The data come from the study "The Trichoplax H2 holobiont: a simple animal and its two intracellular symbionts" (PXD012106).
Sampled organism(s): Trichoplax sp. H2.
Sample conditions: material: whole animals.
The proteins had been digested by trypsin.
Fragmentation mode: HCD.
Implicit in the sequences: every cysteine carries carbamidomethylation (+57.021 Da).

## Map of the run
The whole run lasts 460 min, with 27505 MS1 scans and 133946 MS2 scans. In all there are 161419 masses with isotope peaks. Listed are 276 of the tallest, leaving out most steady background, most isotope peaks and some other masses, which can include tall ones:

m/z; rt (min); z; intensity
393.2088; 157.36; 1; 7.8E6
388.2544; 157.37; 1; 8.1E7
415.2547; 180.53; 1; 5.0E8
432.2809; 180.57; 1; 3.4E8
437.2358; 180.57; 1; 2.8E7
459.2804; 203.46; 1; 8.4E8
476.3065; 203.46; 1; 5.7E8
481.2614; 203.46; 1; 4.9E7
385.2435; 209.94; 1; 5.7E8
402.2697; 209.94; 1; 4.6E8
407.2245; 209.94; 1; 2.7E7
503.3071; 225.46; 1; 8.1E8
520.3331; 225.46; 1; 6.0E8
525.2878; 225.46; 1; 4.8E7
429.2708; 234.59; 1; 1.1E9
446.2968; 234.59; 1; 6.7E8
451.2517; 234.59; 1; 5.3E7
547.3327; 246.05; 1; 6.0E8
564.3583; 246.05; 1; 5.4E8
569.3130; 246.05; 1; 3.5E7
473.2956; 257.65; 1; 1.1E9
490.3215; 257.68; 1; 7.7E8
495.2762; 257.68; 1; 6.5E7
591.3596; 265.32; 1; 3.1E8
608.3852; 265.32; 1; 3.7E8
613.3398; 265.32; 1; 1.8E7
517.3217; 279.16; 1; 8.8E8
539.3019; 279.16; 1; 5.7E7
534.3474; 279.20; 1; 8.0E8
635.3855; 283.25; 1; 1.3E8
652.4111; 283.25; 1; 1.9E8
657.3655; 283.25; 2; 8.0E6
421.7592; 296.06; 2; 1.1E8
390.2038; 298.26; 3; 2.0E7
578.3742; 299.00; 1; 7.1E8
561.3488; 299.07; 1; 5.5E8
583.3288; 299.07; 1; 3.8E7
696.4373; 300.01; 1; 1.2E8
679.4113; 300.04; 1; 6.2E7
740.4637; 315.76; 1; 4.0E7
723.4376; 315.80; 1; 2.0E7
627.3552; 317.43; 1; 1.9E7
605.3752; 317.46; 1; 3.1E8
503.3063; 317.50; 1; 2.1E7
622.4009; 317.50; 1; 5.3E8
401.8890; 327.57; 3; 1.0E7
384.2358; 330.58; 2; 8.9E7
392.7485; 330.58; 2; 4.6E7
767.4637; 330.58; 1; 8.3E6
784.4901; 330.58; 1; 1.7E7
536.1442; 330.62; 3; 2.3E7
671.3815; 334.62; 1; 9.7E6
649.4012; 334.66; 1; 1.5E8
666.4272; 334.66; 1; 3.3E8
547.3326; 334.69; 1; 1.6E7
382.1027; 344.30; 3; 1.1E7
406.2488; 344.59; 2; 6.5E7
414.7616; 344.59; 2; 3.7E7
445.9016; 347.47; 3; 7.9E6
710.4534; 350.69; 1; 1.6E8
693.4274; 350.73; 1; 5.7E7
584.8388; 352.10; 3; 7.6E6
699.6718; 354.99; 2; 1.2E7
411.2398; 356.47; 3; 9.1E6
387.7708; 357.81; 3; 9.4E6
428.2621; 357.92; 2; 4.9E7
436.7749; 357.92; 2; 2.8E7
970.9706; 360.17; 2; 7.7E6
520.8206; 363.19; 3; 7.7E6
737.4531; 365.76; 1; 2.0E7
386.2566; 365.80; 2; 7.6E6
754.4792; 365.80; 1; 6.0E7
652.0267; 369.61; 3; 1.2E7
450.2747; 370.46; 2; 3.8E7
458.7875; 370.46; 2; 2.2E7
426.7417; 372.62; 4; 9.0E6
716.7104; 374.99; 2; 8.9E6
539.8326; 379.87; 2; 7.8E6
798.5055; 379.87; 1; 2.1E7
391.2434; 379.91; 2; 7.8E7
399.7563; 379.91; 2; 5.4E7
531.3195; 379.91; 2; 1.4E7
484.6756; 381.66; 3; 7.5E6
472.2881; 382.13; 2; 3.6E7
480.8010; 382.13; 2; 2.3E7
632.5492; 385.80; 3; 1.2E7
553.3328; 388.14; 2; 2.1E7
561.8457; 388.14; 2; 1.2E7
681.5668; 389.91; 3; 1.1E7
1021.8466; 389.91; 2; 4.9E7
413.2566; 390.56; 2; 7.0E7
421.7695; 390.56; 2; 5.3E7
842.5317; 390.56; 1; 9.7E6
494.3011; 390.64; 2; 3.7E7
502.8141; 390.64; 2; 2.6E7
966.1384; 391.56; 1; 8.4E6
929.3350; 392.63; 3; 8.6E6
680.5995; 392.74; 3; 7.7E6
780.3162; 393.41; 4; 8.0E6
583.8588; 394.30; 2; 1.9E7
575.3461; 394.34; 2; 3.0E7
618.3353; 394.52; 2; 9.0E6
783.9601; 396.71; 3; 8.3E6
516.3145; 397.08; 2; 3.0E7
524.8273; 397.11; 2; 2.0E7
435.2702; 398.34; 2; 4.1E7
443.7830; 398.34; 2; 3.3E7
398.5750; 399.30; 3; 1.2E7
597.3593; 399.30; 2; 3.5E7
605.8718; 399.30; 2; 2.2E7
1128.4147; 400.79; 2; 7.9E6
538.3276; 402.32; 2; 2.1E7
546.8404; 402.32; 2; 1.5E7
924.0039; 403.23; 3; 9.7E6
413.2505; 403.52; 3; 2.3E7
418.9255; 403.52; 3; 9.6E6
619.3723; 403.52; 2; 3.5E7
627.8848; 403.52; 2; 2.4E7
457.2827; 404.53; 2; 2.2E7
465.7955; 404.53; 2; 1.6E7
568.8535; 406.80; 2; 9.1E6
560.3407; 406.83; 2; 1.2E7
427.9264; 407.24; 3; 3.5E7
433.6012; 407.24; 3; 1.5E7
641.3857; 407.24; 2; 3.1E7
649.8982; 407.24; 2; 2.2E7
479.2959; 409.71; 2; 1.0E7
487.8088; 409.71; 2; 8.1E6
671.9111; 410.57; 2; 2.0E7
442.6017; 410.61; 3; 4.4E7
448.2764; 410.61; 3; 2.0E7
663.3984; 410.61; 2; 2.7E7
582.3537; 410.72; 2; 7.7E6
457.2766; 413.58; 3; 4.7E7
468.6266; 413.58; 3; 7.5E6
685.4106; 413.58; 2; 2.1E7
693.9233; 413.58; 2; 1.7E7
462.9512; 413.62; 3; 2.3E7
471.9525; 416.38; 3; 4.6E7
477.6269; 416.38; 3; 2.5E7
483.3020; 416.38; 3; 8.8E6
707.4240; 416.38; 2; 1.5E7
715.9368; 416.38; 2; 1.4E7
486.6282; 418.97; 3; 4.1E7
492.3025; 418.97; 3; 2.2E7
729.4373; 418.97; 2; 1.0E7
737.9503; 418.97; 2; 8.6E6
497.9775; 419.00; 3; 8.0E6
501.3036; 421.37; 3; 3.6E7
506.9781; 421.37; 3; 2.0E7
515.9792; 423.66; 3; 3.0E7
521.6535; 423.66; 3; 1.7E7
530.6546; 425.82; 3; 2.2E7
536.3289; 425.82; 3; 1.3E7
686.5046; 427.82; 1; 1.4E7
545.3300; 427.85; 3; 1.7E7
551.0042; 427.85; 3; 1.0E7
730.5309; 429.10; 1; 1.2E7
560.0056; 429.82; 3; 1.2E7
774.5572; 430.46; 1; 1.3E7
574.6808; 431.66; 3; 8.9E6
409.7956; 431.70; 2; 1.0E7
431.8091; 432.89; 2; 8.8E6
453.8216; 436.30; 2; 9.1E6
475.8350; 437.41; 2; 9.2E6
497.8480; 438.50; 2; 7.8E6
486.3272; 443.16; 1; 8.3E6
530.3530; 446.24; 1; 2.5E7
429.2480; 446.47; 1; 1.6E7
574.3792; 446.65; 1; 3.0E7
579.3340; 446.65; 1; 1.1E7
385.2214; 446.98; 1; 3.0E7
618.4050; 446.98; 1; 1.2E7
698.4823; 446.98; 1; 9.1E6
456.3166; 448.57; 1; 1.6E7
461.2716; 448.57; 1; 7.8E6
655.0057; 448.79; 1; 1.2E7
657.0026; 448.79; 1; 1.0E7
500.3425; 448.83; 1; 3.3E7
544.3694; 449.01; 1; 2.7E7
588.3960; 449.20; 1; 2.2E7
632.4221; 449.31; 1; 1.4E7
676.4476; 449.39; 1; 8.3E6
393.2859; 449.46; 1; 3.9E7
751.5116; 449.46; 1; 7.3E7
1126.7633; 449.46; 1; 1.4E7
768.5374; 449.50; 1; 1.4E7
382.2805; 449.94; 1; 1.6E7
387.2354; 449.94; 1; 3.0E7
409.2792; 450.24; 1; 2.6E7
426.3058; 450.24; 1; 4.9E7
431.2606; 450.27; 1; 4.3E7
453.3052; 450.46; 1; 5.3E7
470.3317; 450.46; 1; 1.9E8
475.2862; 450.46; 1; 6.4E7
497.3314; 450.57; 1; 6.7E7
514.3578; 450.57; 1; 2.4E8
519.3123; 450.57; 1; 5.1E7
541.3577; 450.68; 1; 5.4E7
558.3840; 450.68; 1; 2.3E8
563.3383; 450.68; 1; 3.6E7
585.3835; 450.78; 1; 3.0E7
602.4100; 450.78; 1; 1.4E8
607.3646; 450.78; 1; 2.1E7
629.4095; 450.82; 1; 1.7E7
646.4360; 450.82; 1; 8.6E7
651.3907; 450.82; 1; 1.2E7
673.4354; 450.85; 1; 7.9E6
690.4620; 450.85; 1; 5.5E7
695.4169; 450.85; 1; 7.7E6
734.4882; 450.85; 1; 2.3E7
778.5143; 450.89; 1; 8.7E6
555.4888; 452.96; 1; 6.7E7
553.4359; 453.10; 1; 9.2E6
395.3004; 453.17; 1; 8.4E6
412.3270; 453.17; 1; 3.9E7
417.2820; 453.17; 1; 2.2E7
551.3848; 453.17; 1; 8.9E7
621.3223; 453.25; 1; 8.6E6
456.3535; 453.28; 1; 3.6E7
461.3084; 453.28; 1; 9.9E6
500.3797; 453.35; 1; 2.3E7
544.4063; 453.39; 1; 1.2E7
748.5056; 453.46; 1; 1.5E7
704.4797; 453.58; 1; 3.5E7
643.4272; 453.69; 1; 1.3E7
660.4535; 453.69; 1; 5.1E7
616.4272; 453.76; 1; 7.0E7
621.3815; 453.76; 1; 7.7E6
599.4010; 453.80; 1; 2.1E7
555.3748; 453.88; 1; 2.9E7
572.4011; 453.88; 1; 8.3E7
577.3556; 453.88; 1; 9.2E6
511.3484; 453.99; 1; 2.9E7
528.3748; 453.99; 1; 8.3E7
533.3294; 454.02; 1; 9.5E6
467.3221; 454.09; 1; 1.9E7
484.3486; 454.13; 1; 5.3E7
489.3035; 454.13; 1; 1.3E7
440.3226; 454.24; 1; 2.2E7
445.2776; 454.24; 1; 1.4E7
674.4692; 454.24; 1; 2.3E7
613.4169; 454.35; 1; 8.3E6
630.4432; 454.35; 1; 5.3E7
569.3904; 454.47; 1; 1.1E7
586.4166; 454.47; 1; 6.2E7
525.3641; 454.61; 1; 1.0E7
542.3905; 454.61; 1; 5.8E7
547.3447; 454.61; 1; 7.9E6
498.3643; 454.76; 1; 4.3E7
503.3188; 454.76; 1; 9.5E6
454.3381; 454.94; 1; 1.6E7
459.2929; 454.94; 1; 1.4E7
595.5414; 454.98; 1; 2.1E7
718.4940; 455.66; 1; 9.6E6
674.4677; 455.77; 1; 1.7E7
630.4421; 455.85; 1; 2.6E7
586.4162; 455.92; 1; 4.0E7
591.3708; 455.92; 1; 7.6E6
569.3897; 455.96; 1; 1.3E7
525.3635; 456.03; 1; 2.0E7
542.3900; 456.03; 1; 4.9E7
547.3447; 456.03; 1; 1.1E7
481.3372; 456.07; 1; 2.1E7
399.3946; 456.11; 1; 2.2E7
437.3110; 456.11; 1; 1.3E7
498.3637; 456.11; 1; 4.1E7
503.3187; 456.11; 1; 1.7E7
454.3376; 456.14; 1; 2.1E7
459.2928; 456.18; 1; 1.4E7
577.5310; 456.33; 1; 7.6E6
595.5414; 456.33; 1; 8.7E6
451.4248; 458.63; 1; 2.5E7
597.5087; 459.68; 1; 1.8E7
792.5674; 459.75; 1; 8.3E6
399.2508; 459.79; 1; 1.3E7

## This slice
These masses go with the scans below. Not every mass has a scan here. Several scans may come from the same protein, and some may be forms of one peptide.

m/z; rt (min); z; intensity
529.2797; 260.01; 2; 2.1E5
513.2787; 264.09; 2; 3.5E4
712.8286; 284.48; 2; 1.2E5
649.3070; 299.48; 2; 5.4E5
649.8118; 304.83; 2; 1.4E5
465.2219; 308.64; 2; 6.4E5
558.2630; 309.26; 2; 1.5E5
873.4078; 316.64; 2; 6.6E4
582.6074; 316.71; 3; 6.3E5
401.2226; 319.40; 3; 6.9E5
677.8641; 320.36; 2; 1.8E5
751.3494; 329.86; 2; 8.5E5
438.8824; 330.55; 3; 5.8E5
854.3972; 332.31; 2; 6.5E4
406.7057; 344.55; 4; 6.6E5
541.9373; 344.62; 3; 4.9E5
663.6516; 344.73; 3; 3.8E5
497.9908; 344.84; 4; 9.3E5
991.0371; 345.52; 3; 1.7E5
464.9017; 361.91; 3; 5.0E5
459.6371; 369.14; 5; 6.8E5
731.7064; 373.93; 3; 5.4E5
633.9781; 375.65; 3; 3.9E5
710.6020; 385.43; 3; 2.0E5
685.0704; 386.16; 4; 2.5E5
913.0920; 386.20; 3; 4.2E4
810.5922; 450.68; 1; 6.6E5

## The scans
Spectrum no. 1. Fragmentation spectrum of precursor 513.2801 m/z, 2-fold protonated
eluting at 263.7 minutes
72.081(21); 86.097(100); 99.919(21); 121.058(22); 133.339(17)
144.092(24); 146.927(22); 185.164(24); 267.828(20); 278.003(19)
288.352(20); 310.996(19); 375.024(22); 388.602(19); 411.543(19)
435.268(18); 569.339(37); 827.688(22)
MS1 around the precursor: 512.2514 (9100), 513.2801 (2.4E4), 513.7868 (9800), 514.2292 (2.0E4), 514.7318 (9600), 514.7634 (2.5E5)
Best hit: unidentified

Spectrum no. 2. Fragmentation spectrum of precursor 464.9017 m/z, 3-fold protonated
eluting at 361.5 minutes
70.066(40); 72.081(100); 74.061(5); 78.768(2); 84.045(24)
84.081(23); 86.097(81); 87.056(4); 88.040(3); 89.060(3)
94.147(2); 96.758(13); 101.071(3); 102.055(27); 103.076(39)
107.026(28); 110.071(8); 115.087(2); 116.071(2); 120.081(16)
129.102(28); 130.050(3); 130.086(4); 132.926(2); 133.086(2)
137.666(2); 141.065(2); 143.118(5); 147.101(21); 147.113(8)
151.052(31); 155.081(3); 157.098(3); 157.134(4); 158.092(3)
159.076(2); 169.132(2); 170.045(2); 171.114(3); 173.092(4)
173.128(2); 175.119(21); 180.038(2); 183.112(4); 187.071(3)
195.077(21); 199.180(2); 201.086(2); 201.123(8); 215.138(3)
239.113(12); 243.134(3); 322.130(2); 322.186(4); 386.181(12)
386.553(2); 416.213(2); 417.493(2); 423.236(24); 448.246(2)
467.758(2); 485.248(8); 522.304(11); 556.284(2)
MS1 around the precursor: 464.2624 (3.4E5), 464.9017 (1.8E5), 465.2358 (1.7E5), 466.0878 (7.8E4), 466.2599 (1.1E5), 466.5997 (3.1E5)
Best hit: THFVAEGEVTFR - 0.99
Source protein: Histidine kinase/HSP90-like ATPase domain-containing protein (TRIADDRAFT_64388, B3SC78, Trichoplax adhaerens)
Fragment matches: 72.081 -> V immonium; 102.055 -> E immonium; 84.045 -> E-H2O immonium; 423.236 -> y3; 175.119 -> y1; 120.081 -> F immonium; 239.113 -> b2; 386.181 -> b3; 522.304 -> y4; 485.248 -> b4; 110.071 -> H immonium; 74.061 -> a1; 322.186 -> y2; 158.092 -> y1-NH3; 556.284 -> b5

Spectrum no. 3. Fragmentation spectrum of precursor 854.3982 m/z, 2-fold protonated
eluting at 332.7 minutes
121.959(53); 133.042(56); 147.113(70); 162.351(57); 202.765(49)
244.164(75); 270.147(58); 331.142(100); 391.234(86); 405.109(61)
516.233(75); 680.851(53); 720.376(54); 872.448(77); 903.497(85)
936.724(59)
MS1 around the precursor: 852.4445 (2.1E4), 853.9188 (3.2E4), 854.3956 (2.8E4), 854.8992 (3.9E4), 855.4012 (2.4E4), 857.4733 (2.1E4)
Best hit: GLCEDTEIDGQVFPK - 0.90
Source protein: Cytochrome P450 (TRIADDRAFT_33160, B3SCC6, Trichoplax adhaerens)
Fragment matches: 331.142 -> b3; 391.234 -> y3; 903.497 -> y8; 244.164 -> y2; 147.113 -> y1; 405.109 -> int(CED); 133.042 -> C(cam) immonium

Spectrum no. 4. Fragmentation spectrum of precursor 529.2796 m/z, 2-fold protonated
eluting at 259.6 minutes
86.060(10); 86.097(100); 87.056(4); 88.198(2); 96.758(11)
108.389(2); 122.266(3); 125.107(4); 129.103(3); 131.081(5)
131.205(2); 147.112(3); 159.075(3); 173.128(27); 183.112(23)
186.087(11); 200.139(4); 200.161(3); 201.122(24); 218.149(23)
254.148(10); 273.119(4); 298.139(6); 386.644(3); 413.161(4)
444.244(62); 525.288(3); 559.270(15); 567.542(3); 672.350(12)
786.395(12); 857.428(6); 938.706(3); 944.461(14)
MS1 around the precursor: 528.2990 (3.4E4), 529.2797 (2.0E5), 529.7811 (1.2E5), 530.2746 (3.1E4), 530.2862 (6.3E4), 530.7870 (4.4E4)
Best hit: LSANIDPEAK - 0.99
Source protein: Histidine kinase/HSP90-like ATPase domain-containing protein (TRIADDRAFT_64388, B3SC78, Trichoplax adhaerens)
Fragment matches: 86.097 -> L/I immonium; 444.244 -> y4; 173.128 -> a2; 201.122 -> b2; 183.112 -> b2-H2O; 218.149 -> y2; 559.270 -> y5; 944.461 -> y9; 786.395 -> y7; 672.350 -> y6; 186.087 -> int(AN); 254.148 -> b3-H2O; 857.428 -> y8; 298.139 -> int(PEA); 131.081 -> int(SA-CO); 87.056 -> N immonium; 273.119 -> int(SAN); 200.139 -> y2-H2O; 147.112 -> y1; 129.103 -> y1-H2O; 159.075 -> int(SA)

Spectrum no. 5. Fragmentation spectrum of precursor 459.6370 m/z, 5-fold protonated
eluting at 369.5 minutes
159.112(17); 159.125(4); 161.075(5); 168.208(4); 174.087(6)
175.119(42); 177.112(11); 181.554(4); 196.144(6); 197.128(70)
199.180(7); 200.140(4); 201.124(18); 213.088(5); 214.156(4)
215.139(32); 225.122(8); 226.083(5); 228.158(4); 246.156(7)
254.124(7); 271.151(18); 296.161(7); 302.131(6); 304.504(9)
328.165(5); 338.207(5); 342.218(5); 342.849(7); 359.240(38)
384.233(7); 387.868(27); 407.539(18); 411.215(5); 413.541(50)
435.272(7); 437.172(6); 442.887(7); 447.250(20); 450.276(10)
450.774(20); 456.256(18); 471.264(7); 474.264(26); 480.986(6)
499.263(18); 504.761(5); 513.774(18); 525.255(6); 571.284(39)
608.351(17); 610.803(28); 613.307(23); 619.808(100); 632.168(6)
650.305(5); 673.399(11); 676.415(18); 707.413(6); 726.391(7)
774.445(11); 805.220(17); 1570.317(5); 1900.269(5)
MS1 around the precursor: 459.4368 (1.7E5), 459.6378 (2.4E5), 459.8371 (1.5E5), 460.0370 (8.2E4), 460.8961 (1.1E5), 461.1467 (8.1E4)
Best hit: ELLNRVENSPDDHTAKDIAR as its M+1 isotope - 0.99
Source protein: Histidine kinase/HSP90-like ATPase domain-containing protein (TRIADDRAFT_64388, B3SC78, Trichoplax adhaerens)
Fragment matches: 619.808 -> y11 2+; 413.541 -> y11 3+; 175.119 -> y1; 571.284 -> y10 2+; 359.240 -> y3; 215.139 -> a2; 610.803 -> y11-H2O 2+; 474.264 -> y4; 447.250 -> y8-H2O 2+; 456.256 -> y8 2+; 513.774 -> y9 2+; 271.151 -> int(NR); 499.263 -> int(NRVE); 608.351 -> b5-H2O; 774.445 -> y7; 673.399 -> y6; 304.504 -> y8 3+; 225.122 -> b2-H2O; 384.233 -> int(LNR); 246.156 -> y2; 342.849 -> y9 3+; 707.413 -> b6-H2O; 338.207 -> b3-H2O; 342.218 -> y3-NH3; 504.761 -> y9-H2O 2+; 213.088 -> int(PD); 200.140 -> int(AK)

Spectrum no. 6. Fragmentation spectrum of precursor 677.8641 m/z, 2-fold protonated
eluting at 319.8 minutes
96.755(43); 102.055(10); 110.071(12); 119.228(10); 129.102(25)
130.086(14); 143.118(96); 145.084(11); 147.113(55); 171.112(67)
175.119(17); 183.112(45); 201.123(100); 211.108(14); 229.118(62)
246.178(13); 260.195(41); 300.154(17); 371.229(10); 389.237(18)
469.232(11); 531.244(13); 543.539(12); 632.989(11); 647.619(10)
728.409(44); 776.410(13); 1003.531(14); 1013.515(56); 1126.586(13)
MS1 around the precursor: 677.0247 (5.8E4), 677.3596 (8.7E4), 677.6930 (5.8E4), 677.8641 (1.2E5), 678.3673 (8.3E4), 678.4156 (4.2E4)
Best hit: EVLGNNPELEIK - 0.99
Source protein: Histidine kinase/HSP90-like ATPase domain-containing protein (TRIADDRAFT_64388, B3SC78, Trichoplax adhaerens)
Fragment matches: 201.123 -> a2; 143.118 -> int(LG-CO); 171.112 -> int(LG); 229.118 -> b2; 1013.515 -> y9; 147.113 -> y1; 728.409 -> y6; 260.195 -> y2; 129.102 -> y1-H2O; 389.237 -> y3; 130.086 -> y1-NH3; 211.108 -> b2-H2O; 1126.586 -> y10; 371.229 -> y3-H2O; 102.055 -> a1

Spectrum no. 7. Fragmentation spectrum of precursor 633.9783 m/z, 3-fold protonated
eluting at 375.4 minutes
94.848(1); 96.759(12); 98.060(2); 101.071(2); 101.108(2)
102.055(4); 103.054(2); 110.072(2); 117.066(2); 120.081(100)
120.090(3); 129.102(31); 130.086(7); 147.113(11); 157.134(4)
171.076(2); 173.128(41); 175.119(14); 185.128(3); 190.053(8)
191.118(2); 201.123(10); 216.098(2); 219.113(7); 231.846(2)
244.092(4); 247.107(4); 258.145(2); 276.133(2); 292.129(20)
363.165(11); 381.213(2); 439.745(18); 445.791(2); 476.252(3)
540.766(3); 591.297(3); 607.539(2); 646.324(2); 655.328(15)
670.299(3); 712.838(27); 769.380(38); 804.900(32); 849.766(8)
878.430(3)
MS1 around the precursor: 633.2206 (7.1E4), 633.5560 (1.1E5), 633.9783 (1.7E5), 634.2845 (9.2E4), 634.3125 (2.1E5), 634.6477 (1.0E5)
Best hit: SGFALDQTSDFASRIER - 0.99
Source protein: Histidine kinase/HSP90-like ATPase domain-containing protein (TRIADDRAFT_64388, B3SC78, Trichoplax adhaerens)
Fragment matches: 120.081 -> F immonium; 769.380 -> y13 2+; 804.900 -> y14 2+; 712.838 -> y12 2+; 292.129 -> b3; 439.745 -> y7 2+; 655.328 -> y11 2+; 175.119 -> y1; 363.165 -> b4; 219.113 -> int(FA); 102.055 -> E immonium; 157.134 -> int(AL-CO); 244.092 -> int(DQ); 878.430 -> y15 2+; 185.128 -> int(AL); 591.297 -> y10 2+; 476.252 -> b5; 540.766 -> y9 2+; 101.071 -> Q immonium; 191.118 -> int(FA-CO); 216.098 -> int(DQ-CO); 276.133 -> int(GFA); 646.324 -> y11-H2O 2+; 117.066 -> a2

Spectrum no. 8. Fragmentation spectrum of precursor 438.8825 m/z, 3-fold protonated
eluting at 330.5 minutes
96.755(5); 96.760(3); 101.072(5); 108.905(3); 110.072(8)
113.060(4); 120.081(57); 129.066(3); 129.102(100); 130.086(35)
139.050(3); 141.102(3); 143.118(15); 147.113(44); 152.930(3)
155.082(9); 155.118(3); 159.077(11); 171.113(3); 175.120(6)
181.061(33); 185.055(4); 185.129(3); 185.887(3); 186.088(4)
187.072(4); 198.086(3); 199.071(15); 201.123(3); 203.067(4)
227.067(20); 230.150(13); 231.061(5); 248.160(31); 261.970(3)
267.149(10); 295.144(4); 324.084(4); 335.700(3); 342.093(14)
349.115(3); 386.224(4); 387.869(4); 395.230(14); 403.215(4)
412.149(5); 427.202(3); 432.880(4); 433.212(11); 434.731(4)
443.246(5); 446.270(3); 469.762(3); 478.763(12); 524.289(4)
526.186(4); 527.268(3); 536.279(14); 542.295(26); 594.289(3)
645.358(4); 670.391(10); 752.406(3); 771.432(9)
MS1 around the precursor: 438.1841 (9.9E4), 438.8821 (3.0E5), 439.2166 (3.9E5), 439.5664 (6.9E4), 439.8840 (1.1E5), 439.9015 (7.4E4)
Best hit: QDDANTKFFTK - 0.99
Source protein: Histidine kinase/HSP90-like ATPase domain-containing protein (TRIADDRAFT_64388, B3SC78, Trichoplax adhaerens)
Fragment matches: 129.102 -> y1-H2O; 120.081 -> F immonium; 147.113 -> y1; 130.086 -> y1-NH3; 248.160 -> y2; 542.295 -> y4; 227.067 -> b2-NH3; 342.093 -> b3-NH3; 536.279 -> y9 2+; 395.230 -> y3; 230.150 -> y2-H2O; 478.763 -> y8 2+; 433.212 -> precursor-NH3 3+; 159.077 -> int(DA-CO); 670.391 -> y5; 267.149 -> int(FF-CO); 771.432 -> y6; 443.246 -> y7 2+; 412.149 -> b4-H2O; 231.061 -> int(DD); 101.072 -> a1; 186.088 -> int(AN); 524.289 -> y4-H2O; 295.144 -> int(FF); 434.731 -> y7-NH3 2+; 187.072 -> int(DA); 386.224 -> y6 2+; 432.880 -> precursor-H2O 3+; 526.186 -> b5-H2O; 203.067 -> int(DD-CO); 527.268 -> y9-H2O 2+; 469.762 -> y8-H2O 2+; 335.700 -> y5 2+

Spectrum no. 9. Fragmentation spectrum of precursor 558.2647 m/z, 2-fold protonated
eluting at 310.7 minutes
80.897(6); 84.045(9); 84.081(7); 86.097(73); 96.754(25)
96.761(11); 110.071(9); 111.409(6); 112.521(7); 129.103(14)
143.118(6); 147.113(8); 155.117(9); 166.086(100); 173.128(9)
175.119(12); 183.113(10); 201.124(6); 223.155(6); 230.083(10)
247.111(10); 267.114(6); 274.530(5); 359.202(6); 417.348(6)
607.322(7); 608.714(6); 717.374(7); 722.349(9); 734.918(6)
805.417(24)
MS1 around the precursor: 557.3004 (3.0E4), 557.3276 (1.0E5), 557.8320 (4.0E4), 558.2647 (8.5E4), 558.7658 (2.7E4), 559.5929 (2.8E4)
Best hit: VM[Oxidation]FDTAM[Oxidation]LR - 0.99
Source protein: Histidine kinase/HSP90-like ATPase domain-containing protein (TRIADDRAFT_64388, B3SC78, Trichoplax adhaerens)
Fragment matches: 86.097 -> L/I immonium; 805.417 -> y7-CH4SO; 175.119 -> y1; 247.111 -> b2; 183.113 -> b2-CH4SO; 722.349 -> y6; 607.322 -> y5

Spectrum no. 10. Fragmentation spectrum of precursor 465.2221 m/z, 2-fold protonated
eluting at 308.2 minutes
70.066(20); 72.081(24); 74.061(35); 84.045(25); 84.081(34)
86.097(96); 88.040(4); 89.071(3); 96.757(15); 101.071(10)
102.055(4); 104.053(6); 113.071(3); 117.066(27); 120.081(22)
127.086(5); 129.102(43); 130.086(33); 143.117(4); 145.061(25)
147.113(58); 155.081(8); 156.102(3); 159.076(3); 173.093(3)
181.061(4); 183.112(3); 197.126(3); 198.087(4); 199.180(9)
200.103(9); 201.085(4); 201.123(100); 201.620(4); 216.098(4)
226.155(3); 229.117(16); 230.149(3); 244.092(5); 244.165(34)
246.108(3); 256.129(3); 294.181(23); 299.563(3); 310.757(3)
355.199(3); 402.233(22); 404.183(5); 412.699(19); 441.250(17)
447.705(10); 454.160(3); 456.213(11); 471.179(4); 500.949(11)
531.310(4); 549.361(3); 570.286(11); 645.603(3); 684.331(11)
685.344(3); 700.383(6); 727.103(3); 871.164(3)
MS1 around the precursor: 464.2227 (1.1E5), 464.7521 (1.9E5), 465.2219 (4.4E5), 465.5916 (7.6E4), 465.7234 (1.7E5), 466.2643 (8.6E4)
Best hit: SGTNEFFK - 0.99
Source protein: Histidine kinase/HSP90-like ATPase domain-containing protein (TRIADDRAFT_64388, B3SC78, Trichoplax adhaerens)
Fragment matches: 147.113 -> y1; 129.102 -> y1-H2O; 74.061 -> T immonium; 84.081 -> K-NH3 immonium; 130.086 -> y1-NH3; 117.066 -> a2; 145.061 -> b2; 84.045 -> E-H2O immonium; 294.181 -> y2; 120.081 -> F immonium; 412.699 -> y7-H2O 2+; 441.250 -> y3; 456.213 -> precursor-H2O 2+; 684.331 -> y5; 570.286 -> y4; 102.055 -> E immonium; 471.179 -> b5-H2O; 246.108 -> b3

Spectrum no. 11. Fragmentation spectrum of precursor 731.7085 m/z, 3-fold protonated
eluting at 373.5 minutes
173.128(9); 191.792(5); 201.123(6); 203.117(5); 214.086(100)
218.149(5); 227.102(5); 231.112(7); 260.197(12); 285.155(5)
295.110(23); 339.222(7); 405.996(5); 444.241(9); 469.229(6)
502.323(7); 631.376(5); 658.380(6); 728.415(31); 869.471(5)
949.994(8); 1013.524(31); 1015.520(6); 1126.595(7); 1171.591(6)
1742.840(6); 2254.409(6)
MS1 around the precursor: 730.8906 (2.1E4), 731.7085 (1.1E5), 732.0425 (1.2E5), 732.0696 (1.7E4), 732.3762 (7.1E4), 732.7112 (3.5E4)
Compared with scan 6, the neutral mass is about 838.39 Da heavier. Shared peaks include scan 6's y2, y6, y9 and y10.
Best hit: FM[Oxidation]SLTDKEVLGNNPELEIK - 0.90
Source protein: Histidine kinase/HSP90-like ATPase domain-containing protein (TRIADDRAFT_64388, B3SC78, Trichoplax adhaerens)
Fragment matches: 728.415 -> y6; 1013.524 -> y9; 295.110 -> b2; 260.197 -> y2; 949.994 -> y17 2+; 1126.595 -> y10; 502.323 -> y4; 231.112 -> b2-CH4SO; 469.229 -> int(PELE); 285.155 -> int(LGN)

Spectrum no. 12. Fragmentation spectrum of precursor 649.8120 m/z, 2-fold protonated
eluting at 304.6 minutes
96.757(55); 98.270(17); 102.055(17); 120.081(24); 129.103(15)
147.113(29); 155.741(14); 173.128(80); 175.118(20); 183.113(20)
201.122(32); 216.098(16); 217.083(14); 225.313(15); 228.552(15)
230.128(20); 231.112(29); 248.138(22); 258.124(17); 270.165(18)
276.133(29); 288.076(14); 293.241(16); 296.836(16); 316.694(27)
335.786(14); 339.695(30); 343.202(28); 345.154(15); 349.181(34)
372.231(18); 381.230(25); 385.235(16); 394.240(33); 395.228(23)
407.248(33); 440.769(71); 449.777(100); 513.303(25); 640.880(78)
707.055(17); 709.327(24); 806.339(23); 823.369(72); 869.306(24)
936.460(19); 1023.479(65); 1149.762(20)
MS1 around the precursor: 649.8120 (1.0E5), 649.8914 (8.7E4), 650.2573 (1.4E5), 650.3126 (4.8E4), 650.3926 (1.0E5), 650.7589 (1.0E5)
Best hit: QFSLNTCVSSR - 0.99
Source protein: FZ domain-containing protein (TRIADDRAFT_61336, B3SAP9, Trichoplax adhaerens)
Fragment matches: 823.369 -> y7; 1023.479 -> y9; 349.181 -> y3; 276.133 -> b2; 120.081 -> F immonium; 709.327 -> y6; 806.339 -> y7-NH3; 248.138 -> a2; 175.118 -> y1; 936.460 -> y8; 258.124 -> b2-H2O; 345.154 -> b3-H2O

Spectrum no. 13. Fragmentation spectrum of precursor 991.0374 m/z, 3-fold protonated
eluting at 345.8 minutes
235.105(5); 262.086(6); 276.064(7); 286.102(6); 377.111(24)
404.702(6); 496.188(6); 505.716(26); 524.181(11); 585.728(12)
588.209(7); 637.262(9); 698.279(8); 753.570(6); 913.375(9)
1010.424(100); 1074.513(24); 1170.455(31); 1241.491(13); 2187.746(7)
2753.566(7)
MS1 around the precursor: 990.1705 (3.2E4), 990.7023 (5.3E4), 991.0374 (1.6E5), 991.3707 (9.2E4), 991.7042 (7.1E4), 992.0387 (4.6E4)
Best hit: no reliable match

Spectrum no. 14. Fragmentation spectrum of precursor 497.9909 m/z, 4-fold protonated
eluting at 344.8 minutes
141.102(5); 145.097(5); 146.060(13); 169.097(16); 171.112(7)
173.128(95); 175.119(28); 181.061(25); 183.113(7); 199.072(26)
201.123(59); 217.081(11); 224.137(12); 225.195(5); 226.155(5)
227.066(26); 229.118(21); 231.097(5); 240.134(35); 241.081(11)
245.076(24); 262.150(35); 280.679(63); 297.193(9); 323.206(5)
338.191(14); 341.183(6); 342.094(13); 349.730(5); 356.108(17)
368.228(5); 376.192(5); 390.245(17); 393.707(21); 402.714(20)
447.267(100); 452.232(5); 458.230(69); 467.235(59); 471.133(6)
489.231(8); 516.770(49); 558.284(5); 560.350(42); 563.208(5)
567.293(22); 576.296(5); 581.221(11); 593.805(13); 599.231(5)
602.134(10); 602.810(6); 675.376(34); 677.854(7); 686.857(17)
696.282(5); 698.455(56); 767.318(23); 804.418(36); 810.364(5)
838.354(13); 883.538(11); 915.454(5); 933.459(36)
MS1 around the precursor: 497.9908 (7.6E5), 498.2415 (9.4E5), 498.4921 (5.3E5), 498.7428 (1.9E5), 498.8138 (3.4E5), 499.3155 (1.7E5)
Best hit: EDDEKPAATVEEDIGKSR - 0.99
Source protein: Histidine kinase/HSP90-like ATPase domain-containing protein (TRIADDRAFT_64388, B3SC78, Trichoplax adhaerens)
Fragment matches: 447.267 -> y4; 173.128 -> int(TV-CO); 458.230 -> y8-H2O 2+; 280.679 -> y5 2+; 201.123 -> int(TV); 467.235 -> y8 2+; 516.770 -> y9 2+; 560.350 -> y5; 804.418 -> y7; 933.459 -> y8; 262.150 -> y2; 240.134 -> int(PAA); 675.376 -> y6; 175.119 -> y1; 227.066 -> b2-H2O; 245.076 -> b2; 767.318 -> b7-H2O; 567.293 -> y10 2+; 229.118 -> int(VE); 393.707 -> y7-H2O 2+; 402.714 -> y7 2+; 390.245 -> y3; 686.857 -> y13 2+; 169.097 -> int(PA); 338.191 -> y6 2+; 342.094 -> b3-H2O; 593.805 -> y11-H2O 2+; 838.354 -> b8-H2O; 224.137 -> y4 2+; 217.081 -> a2; 297.193 -> int(KPA); 183.113 -> int(TV-H2O); 171.112 -> int(IG); 677.854 -> y13-H2O 2+; 602.810 -> y11 2+; 471.133 -> b4-H2O; 341.183 -> int(PAAT); 696.282 -> b6-H2O; 599.231 -> b5-H2O; 368.228 -> int(KPAA); 915.454 -> y8-H2O; 558.284 -> y10-H2O 2+; 141.102 -> int(PA-CO); 226.155 -> int(KP)

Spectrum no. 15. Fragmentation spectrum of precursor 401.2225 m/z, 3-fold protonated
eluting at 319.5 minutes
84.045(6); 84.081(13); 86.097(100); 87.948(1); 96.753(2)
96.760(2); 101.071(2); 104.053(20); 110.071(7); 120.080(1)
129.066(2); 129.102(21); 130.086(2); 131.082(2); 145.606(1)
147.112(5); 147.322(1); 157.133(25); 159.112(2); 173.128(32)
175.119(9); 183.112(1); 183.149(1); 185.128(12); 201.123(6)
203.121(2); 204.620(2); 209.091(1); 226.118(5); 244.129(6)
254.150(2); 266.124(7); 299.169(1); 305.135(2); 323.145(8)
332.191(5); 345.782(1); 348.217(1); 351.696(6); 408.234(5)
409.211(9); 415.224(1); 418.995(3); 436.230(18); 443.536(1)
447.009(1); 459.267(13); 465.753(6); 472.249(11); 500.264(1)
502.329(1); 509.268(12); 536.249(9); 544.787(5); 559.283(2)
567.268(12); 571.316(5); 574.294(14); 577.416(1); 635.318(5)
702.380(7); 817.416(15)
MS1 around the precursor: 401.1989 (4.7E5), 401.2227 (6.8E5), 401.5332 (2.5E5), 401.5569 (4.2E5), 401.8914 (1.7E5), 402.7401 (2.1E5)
Best hit: LASIDKDGINR - 0.99
Source protein: Proteasome subunit beta (TRIADDRAFT_37861, B3RZQ4, Trichoplax adhaerens)
Fragment matches: 86.097 -> L/I immonium; 173.128 -> int(SI-CO); 157.133 -> a2; 817.416 -> y7; 574.294 -> y5; 459.267 -> y4; 84.081 -> K-NH3 immonium; 509.268 -> y9 2+; 185.128 -> b2; 409.211 -> y7 2+; 175.119 -> y1; 465.753 -> y8 2+; 201.123 -> int(SI); 351.696 -> y6 2+; 244.129 -> int(DK); 544.787 -> y10 2+; 254.150 -> b3-H2O; 183.112 -> int(SI-H2O)

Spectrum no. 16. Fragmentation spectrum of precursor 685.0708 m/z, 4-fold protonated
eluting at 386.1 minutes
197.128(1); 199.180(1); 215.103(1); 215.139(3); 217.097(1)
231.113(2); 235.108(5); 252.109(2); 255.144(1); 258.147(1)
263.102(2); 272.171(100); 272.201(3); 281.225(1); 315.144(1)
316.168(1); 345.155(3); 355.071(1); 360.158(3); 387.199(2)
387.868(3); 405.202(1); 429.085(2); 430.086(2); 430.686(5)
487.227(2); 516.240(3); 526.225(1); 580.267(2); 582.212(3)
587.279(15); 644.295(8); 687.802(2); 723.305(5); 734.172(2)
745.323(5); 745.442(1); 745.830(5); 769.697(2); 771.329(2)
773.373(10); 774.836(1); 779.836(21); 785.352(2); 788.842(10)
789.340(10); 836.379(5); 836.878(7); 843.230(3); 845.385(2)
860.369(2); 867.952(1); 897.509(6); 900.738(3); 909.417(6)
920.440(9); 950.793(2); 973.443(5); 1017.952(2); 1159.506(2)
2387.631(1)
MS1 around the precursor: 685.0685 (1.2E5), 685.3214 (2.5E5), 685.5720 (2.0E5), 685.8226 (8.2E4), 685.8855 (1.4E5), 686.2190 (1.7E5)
Best hit: HNDDIQHIWQSDSIQFSVAEDPR - 0.99
Source protein: Histidine kinase/HSP90-like ATPase domain-containing protein (TRIADDRAFT_64388, B3SC78, Trichoplax adhaerens)
Fragment matches: 272.171 -> y2; 779.836 -> b13-H2O 2+; 587.279 -> y5; 789.340 -> b13 2+ iso1; 773.373 -> y7; 788.842 -> b13 2+; 920.440 -> y8; 644.295 -> b10 2+; 836.878 -> b14-NH3 2+; 909.417 -> b15 2+; 430.686 -> b7 2+; 836.379 -> b14-H2O 2+; 745.830 -> b12 2+ iso1; 745.323 -> b12 2+; 723.305 -> b6; 973.443 -> b8; 235.108 -> int(FS); 516.240 -> y4; 860.369 -> b7; 487.227 -> b8 2+; 580.267 -> b9 2+; 845.385 -> b14 2+; 387.199 -> y3; 1159.506 -> b9; 1017.952 -> b17-NH3 2+; 252.109 -> b2; 687.802 -> b11 2+; 315.144 -> int(WQ); 217.097 -> int(FS-H2O); 255.144 -> y2-NH3; 526.225 -> b13 3+

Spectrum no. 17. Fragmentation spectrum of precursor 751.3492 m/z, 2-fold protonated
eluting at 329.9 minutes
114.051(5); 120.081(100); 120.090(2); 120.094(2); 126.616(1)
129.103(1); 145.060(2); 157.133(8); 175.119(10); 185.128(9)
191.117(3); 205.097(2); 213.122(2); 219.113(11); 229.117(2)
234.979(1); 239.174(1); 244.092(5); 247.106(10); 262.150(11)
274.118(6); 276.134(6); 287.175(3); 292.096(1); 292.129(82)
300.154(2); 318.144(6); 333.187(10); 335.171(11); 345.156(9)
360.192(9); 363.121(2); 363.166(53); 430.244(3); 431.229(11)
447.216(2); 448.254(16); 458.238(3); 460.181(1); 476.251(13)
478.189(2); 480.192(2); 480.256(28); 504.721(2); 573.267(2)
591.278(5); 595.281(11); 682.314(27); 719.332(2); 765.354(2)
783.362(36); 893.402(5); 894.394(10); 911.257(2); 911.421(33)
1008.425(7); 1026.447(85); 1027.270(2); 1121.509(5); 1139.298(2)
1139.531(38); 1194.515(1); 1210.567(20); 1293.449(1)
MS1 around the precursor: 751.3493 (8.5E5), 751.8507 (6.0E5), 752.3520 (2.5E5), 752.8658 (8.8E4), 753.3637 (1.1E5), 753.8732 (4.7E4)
Against scan 7, this peptide measures about 398.23 Da lighter. Shared peaks include that scan's b3, b4, b5 and y1.
Best hit: SGFALDQTSDFASR - 0.99
Source protein: Histidine kinase/HSP90-like ATPase domain-containing protein (TRIADDRAFT_64388, B3SC78, Trichoplax adhaerens)
Fragment matches: 120.081 -> F immonium; 1026.447 -> y9; 292.129 -> b3; 363.166 -> b4; 1139.531 -> y10; 783.362 -> y7; 911.421 -> y8; 480.256 -> y4; 682.314 -> y6; 1210.567 -> y11; 448.254 -> a5; 476.251 -> b5; 219.113 -> int(FA); 262.150 -> y2; 335.171 -> a4; 595.281 -> y5; 894.394 -> y8-NH3; 333.187 -> y3; 175.119 -> y1; 185.128 -> int(AL); 345.156 -> b4-H2O; 157.133 -> int(AL-CO); 276.134 -> int(GFA); 274.118 -> b3-H2O; 893.402 -> y8-H2O; 591.278 -> b6; 244.092 -> int(DQ); 191.117 -> int(FA-CO); 458.238 -> b5-H2O; 504.721 -> y9-H2O 2+; 300.154 -> int(ALD); 145.060 -> b2; 205.097 -> int(GF); 573.267 -> b6-H2O; 229.117 -> int(LD); 719.332 -> b7; 765.354 -> y7-H2O

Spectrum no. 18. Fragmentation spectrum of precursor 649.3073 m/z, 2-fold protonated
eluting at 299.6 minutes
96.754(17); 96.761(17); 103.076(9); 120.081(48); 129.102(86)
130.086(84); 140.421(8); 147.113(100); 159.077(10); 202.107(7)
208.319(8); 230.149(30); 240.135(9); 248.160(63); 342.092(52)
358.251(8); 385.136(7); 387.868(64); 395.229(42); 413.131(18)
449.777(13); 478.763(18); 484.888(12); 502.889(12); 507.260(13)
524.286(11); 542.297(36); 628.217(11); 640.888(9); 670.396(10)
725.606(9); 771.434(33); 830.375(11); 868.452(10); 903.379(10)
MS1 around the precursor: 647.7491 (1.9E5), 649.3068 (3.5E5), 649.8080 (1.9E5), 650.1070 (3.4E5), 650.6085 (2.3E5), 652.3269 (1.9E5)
Compared with scan 8, the neutral mass is about 17.03 Da lighter. Recurring here: that scan's y1, y2, y3, y4, y5, y6 and y8 2+.
Best hit: [Gln->pyro-Glu]-QDDANTKFFTK - 0.99
Source protein: Histidine kinase/HSP90-like ATPase domain-containing protein (TRIADDRAFT_64388, B3SC78, Trichoplax adhaerens)
Fragment matches: 147.113 -> y1; 129.102 -> y1-H2O; 130.086 -> y1-NH3; 248.160 -> y2; 342.092 -> b3; 120.081 -> F immonium; 395.229 -> y3; 542.297 -> y4; 771.434 -> y6; 230.149 -> y2-H2O; 478.763 -> y8 2+; 413.131 -> b4; 628.217 -> b6; 524.286 -> y4-H2O; 868.452 -> y7-NH3; 903.379 -> b8; 670.396 -> y5; 385.136 -> a4

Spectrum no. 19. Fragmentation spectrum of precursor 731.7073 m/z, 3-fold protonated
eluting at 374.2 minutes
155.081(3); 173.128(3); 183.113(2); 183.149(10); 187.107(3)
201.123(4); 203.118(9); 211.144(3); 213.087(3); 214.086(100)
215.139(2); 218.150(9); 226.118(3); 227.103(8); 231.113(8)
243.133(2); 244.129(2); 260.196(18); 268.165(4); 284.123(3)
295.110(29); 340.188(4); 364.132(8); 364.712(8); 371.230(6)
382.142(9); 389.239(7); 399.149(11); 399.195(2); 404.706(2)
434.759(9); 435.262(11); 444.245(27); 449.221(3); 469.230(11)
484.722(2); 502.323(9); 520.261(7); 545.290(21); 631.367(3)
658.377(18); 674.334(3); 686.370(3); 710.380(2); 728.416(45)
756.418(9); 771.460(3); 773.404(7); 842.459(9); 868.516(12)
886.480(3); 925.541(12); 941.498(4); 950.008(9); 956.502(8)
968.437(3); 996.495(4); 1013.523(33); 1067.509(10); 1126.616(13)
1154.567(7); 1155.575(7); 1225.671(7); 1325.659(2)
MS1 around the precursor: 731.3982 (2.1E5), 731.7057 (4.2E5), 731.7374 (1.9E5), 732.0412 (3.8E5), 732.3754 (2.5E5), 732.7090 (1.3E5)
Same precursor as scan 11. Shared peaks include scan 11's b2, y2, y4, y6, y9, y10 and y17 2+.
Best hit: FM[Oxidation]SLTDKEVLGNNPELEIK - 0.99
Source protein: Histidine kinase/HSP90-like ATPase domain-containing protein (TRIADDRAFT_64388, B3SC78, Trichoplax adhaerens)
Fragment matches: 728.416 -> y6; 1013.523 -> y9; 295.110 -> b2; 260.196 -> y2; 1126.616 -> y10; 469.230 -> int(PELE); 1067.509 -> b9; 382.142 -> b3; 502.323 -> y4; 950.008 -> y17 2+; 842.459 -> y7; 364.132 -> b3-H2O; 956.502 -> y8; 364.712 -> y6 2+; 231.113 -> b2-CH4SO; 1225.671 -> y11; 389.239 -> y3; 371.230 -> y3-H2O; 996.495 -> y9-NH3; 941.498 -> y17-NH3 2+; 340.188 -> int(PEL); 968.437 -> b8; 631.367 -> y5; 399.195 -> int(LGNN); 484.722 -> b8 2+

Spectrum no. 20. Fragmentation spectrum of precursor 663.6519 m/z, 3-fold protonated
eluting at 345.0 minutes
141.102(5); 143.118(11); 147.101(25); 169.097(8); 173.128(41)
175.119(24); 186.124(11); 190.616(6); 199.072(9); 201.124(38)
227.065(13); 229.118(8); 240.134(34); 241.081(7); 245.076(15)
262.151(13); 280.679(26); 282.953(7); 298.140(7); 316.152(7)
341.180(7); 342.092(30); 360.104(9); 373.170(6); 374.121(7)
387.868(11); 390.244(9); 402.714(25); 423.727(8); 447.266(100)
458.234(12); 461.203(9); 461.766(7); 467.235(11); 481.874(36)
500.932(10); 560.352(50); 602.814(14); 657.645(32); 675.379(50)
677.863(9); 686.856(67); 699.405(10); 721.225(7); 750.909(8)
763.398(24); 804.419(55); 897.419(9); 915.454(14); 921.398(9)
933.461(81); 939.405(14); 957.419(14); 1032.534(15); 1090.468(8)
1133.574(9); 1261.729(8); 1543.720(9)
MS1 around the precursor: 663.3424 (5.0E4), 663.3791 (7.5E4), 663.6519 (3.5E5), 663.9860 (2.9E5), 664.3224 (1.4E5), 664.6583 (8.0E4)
The same neutral mass as scan 14, at another charge and at about the same time. The peaks in common include that scan's y5 2+, y6, y7, y7 2+, y8, y8 2+, y11 2+ and y13 2+.
Best hit: EDDEKPAATVEEDIGKSR - 0.99
Source protein: Histidine kinase/HSP90-like ATPase domain-containing protein (TRIADDRAFT_64388, B3SC78, Trichoplax adhaerens)
Fragment matches: 447.266 -> y4; 933.461 -> y8; 686.856 -> y13 2+; 804.419 -> y7; 675.379 -> y6; 560.352 -> y5; 173.128 -> int(TV-CO); 201.124 -> int(TV); 240.134 -> int(PAA); 657.645 -> precursor-H2O 3+; 342.092 -> b3-H2O; 280.679 -> y5 2+; 402.714 -> y7 2+; 175.119 -> y1; 1032.534 -> y9; 245.076 -> b2; 915.454 -> y8-H2O; 939.405 -> b9-H2O; 957.419 -> b9; 602.814 -> y11 2+; 262.151 -> y2; 227.065 -> b2-H2O; 458.234 -> y8-H2O 2+; 186.124 -> int(GK); 467.235 -> y8 2+; 390.244 -> y3; 1133.574 -> y10; 360.104 -> b3; 750.909 -> y14 2+; 229.118 -> int(VE); 169.097 -> int(PA); 341.180 -> int(PAAT); 374.121 -> int(EED); 373.170 -> int(DEK); 141.102 -> int(PA-CO)

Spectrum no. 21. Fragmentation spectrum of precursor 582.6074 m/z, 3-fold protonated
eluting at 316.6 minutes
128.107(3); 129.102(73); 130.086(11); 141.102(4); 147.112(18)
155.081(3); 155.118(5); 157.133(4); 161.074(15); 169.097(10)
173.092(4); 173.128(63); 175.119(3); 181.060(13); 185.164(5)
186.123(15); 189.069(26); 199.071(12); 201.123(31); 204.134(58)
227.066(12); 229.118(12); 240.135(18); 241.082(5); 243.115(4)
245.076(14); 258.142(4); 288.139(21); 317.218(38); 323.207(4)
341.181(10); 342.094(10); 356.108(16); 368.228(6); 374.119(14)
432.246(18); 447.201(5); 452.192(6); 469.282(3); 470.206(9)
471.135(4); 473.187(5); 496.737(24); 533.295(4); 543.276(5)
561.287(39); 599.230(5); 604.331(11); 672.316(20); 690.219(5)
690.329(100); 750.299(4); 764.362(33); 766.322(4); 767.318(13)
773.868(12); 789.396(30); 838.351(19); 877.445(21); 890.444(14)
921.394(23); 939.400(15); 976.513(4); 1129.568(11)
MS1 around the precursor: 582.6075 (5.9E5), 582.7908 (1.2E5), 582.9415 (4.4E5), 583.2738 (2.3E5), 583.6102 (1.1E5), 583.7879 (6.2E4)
Against scan 20, this peptide measures about 243.13 Da lighter. The peaks in common include scan 20's b2. Shifted by that mass: scan 20's y3 to 147.112 (y1 here), y4 to 204.134 (y2 here), y5 to 317.218 (y3 here), y6 to 432.246 (y4 here), y7 to 561.287 (y5 here).
Best hit: EDDEKPAATVEEDIGK - 0.99
Source protein: Histidine kinase/HSP90-like ATPase domain-containing protein (TRIADDRAFT_64388, B3SC78, Trichoplax adhaerens)
Fragment matches: 690.329 -> y6; 129.102 -> y1-H2O; 173.128 -> int(TV-CO); 204.134 -> y2; 561.287 -> y5; 317.218 -> y3; 201.123 -> int(TV); 789.396 -> y7; 672.316 -> y6-H2O; 838.351 -> b8-H2O; 147.112 -> y1; 240.135 -> int(PAA); 432.246 -> y4; 356.108 -> int(EED-H2O); 939.400 -> b9-H2O; 186.123 -> y2-H2O; 245.076 -> b2; 374.119 -> int(EED); 890.444 -> y8; 767.318 -> b7-H2O; 229.118 -> int(VE); 227.066 -> b2-H2O; 1129.568 -> y11; 130.086 -> y1-NH3; 341.181 -> int(PAAT); 342.094 -> b3-H2O; 169.097 -> int(PA); 470.206 -> b9-H2O 2+; 368.228 -> int(KPAA); 543.276 -> y5-H2O; 599.230 -> b5-H2O; 473.187 -> int(VEED); 471.135 -> b4-H2O; 173.092 -> int(AT); 258.142 -> int(EK); 141.102 -> int(PA-CO); 155.081 -> int(AT-H2O)

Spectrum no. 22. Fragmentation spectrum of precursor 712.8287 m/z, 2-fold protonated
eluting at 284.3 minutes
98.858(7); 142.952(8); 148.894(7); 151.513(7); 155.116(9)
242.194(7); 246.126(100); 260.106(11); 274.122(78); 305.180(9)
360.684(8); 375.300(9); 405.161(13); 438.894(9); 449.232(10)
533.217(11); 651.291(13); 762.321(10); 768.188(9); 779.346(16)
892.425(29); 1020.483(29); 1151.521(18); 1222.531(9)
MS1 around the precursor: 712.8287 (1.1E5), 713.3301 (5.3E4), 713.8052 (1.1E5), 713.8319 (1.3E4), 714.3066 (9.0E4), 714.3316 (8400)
Best hit: CLMQIQSDSGSAK - 0.99
Source protein: Mitochondrial carnitine/acylcarnitine carrier protein (TRIADDRAFT_25969, B3RXX6, Trichoplax adhaerens)
Fragment matches: 246.126 -> a2; 274.122 -> b2; 892.425 -> y9; 1020.483 -> y10; 1151.521 -> y11; 779.346 -> y8; 651.291 -> y7; 405.161 -> b3; 260.106 -> int(MQ); 533.217 -> b4; 762.321 -> y8-NH3; 449.232 -> y5; 305.180 -> y3

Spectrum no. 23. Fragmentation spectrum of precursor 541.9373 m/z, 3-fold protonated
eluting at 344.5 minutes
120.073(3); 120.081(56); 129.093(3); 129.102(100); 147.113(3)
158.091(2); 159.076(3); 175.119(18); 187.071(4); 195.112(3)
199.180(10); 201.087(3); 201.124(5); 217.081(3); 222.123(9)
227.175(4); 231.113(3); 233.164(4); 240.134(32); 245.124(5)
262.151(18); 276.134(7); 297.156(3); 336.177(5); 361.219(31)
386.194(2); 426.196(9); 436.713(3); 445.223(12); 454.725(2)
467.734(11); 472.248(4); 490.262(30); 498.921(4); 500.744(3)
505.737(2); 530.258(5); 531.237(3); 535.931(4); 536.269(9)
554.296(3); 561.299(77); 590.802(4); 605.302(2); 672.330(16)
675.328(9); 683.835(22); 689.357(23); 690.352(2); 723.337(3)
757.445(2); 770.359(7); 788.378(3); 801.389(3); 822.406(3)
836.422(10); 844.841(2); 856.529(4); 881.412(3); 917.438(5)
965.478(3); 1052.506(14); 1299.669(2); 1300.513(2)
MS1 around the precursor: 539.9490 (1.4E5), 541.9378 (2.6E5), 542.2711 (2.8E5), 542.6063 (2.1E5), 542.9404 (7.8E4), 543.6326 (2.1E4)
Best hit: EKGEKSEFQAEVSR - 0.99
Source protein: Histidine kinase/HSP90-like ATPase domain-containing protein (TRIADDRAFT_64388, B3SC78, Trichoplax adhaerens)
Fragment matches: 561.299 -> y5; 120.081 -> F immonium; 240.134 -> b2-H2O; 361.219 -> y3; 490.262 -> y4; 689.357 -> y6; 683.835 -> y12 2+; 175.119 -> y1; 262.151 -> y2; 672.330 -> y6-NH3; 1052.506 -> y9; 836.422 -> y7; 426.196 -> b4-H2O; 276.134 -> int(FQ); 917.438 -> b8-H2O; 245.124 -> y2-NH3; 336.177 -> y6-H2O 2+; 498.921 -> y13 3+; 187.071 -> int(GE); 472.248 -> y4-H2O; 590.802 -> y10 2+; 535.931 -> precursor-H2O 3+; 217.081 -> int(SE); 297.156 -> b3-H2O; 965.478 -> y8; 201.087 -> int(AE); 159.076 -> int(GE-CO); 554.296 -> b5-H2O; 788.378 -> b7; 158.091 -> y1-NH3

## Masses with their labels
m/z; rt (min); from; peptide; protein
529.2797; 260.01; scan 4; LSANIDPEAK; Histidine kinase/HSP90-like ATPase domain-containing protein (B3SC78)
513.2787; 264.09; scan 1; no label; -
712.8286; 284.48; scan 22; CLMQIQSDSGSAK; Mitochondrial carnitine/acylcarnitine carrier protein (B3RXX6)
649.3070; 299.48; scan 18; [Gln->pyro-Glu]-QDDANTKFFTK; Histidine kinase/HSP90-like ATPase domain-containing protein (B3SC78)
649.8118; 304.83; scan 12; QFSLNTCVSSR; FZ domain-containing protein (B3SAP9)
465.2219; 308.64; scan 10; SGTNEFFK; Histidine kinase/HSP90-like ATPase domain-containing protein (B3SC78)
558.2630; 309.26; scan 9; VM[Oxidation]FDTAM[Oxidation]LR; Histidine kinase/HSP90-like ATPase domain-containing protein (B3SC78)
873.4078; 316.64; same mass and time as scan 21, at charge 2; EDDEKPAATVEEDIGK; Histidine kinase/HSP90-like ATPase domain-containing protein (B3SC78)
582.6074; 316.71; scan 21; EDDEKPAATVEEDIGK; Histidine kinase/HSP90-like ATPase domain-containing protein (B3SC78)
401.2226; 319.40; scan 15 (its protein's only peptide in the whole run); LASIDKDGINR; Proteasome subunit beta (B3RZQ4) (rests on one peptide)
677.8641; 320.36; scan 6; EVLGNNPELEIK; Histidine kinase/HSP90-like ATPase domain-containing protein (B3SC78)
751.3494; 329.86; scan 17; SGFALDQTSDFASR; Histidine kinase/HSP90-like ATPase domain-containing protein (B3SC78)
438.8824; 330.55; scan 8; QDDANTKFFTK; Histidine kinase/HSP90-like ATPase domain-containing protein (B3SC78)
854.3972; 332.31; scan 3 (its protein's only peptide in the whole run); GLCEDTEIDGQVFPK; Cytochrome P450 (B3SCC6) (rests on one peptide)
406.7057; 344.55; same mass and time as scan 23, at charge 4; EKGEKSEFQAEVSR; Histidine kinase/HSP90-like ATPase domain-containing protein (B3SC78)
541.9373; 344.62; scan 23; EKGEKSEFQAEVSR; Histidine kinase/HSP90-like ATPase domain-containing protein (B3SC78)
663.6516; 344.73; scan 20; EDDEKPAATVEEDIGKSR; Histidine kinase/HSP90-like ATPase domain-containing protein (B3SC78)
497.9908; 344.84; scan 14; EDDEKPAATVEEDIGKSR; Histidine kinase/HSP90-like ATPase domain-containing protein (B3SC78)
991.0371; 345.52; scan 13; no label; -
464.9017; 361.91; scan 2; THFVAEGEVTFR; Histidine kinase/HSP90-like ATPase domain-containing protein (B3SC78)
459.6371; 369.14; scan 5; ELLNRVENSPDDHTAKDIAR as its M+1 isotope; Histidine kinase/HSP90-like ATPase domain-containing protein (B3SC78)
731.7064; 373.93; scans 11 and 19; FM[Oxidation]SLTDKEVLGNNPELEIK; Histidine kinase/HSP90-like ATPase domain-containing protein (B3SC78)
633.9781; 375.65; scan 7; SGFALDQTSDFASRIER; Histidine kinase/HSP90-like ATPase domain-containing protein (B3SC78)
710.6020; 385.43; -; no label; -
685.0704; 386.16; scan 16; HNDDIQHIWQSDSIQFSVAEDPR; Histidine kinase/HSP90-like ATPase domain-containing protein (B3SC78)
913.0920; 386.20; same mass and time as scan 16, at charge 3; HNDDIQHIWQSDSIQFSVAEDPR; Histidine kinase/HSP90-like ATPase domain-containing protein (B3SC78)
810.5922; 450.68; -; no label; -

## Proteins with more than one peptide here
- Scans 2, 4, 5, 6, 7, 8, 9, 10, 11, 14, 16, 17, 18, 19, 20, 21 and 23: 14 peptides of Histidine kinase/HSP90-like ATPase domain-containing protein (TRIADDRAFT_64388, B3SC78, Trichoplax adhaerens). These scans cover residues 6-23, 55-68, 101-119, 153-160, 199-221, 364-375, 550-560, 576-621 and 625-634 of its 669 residues.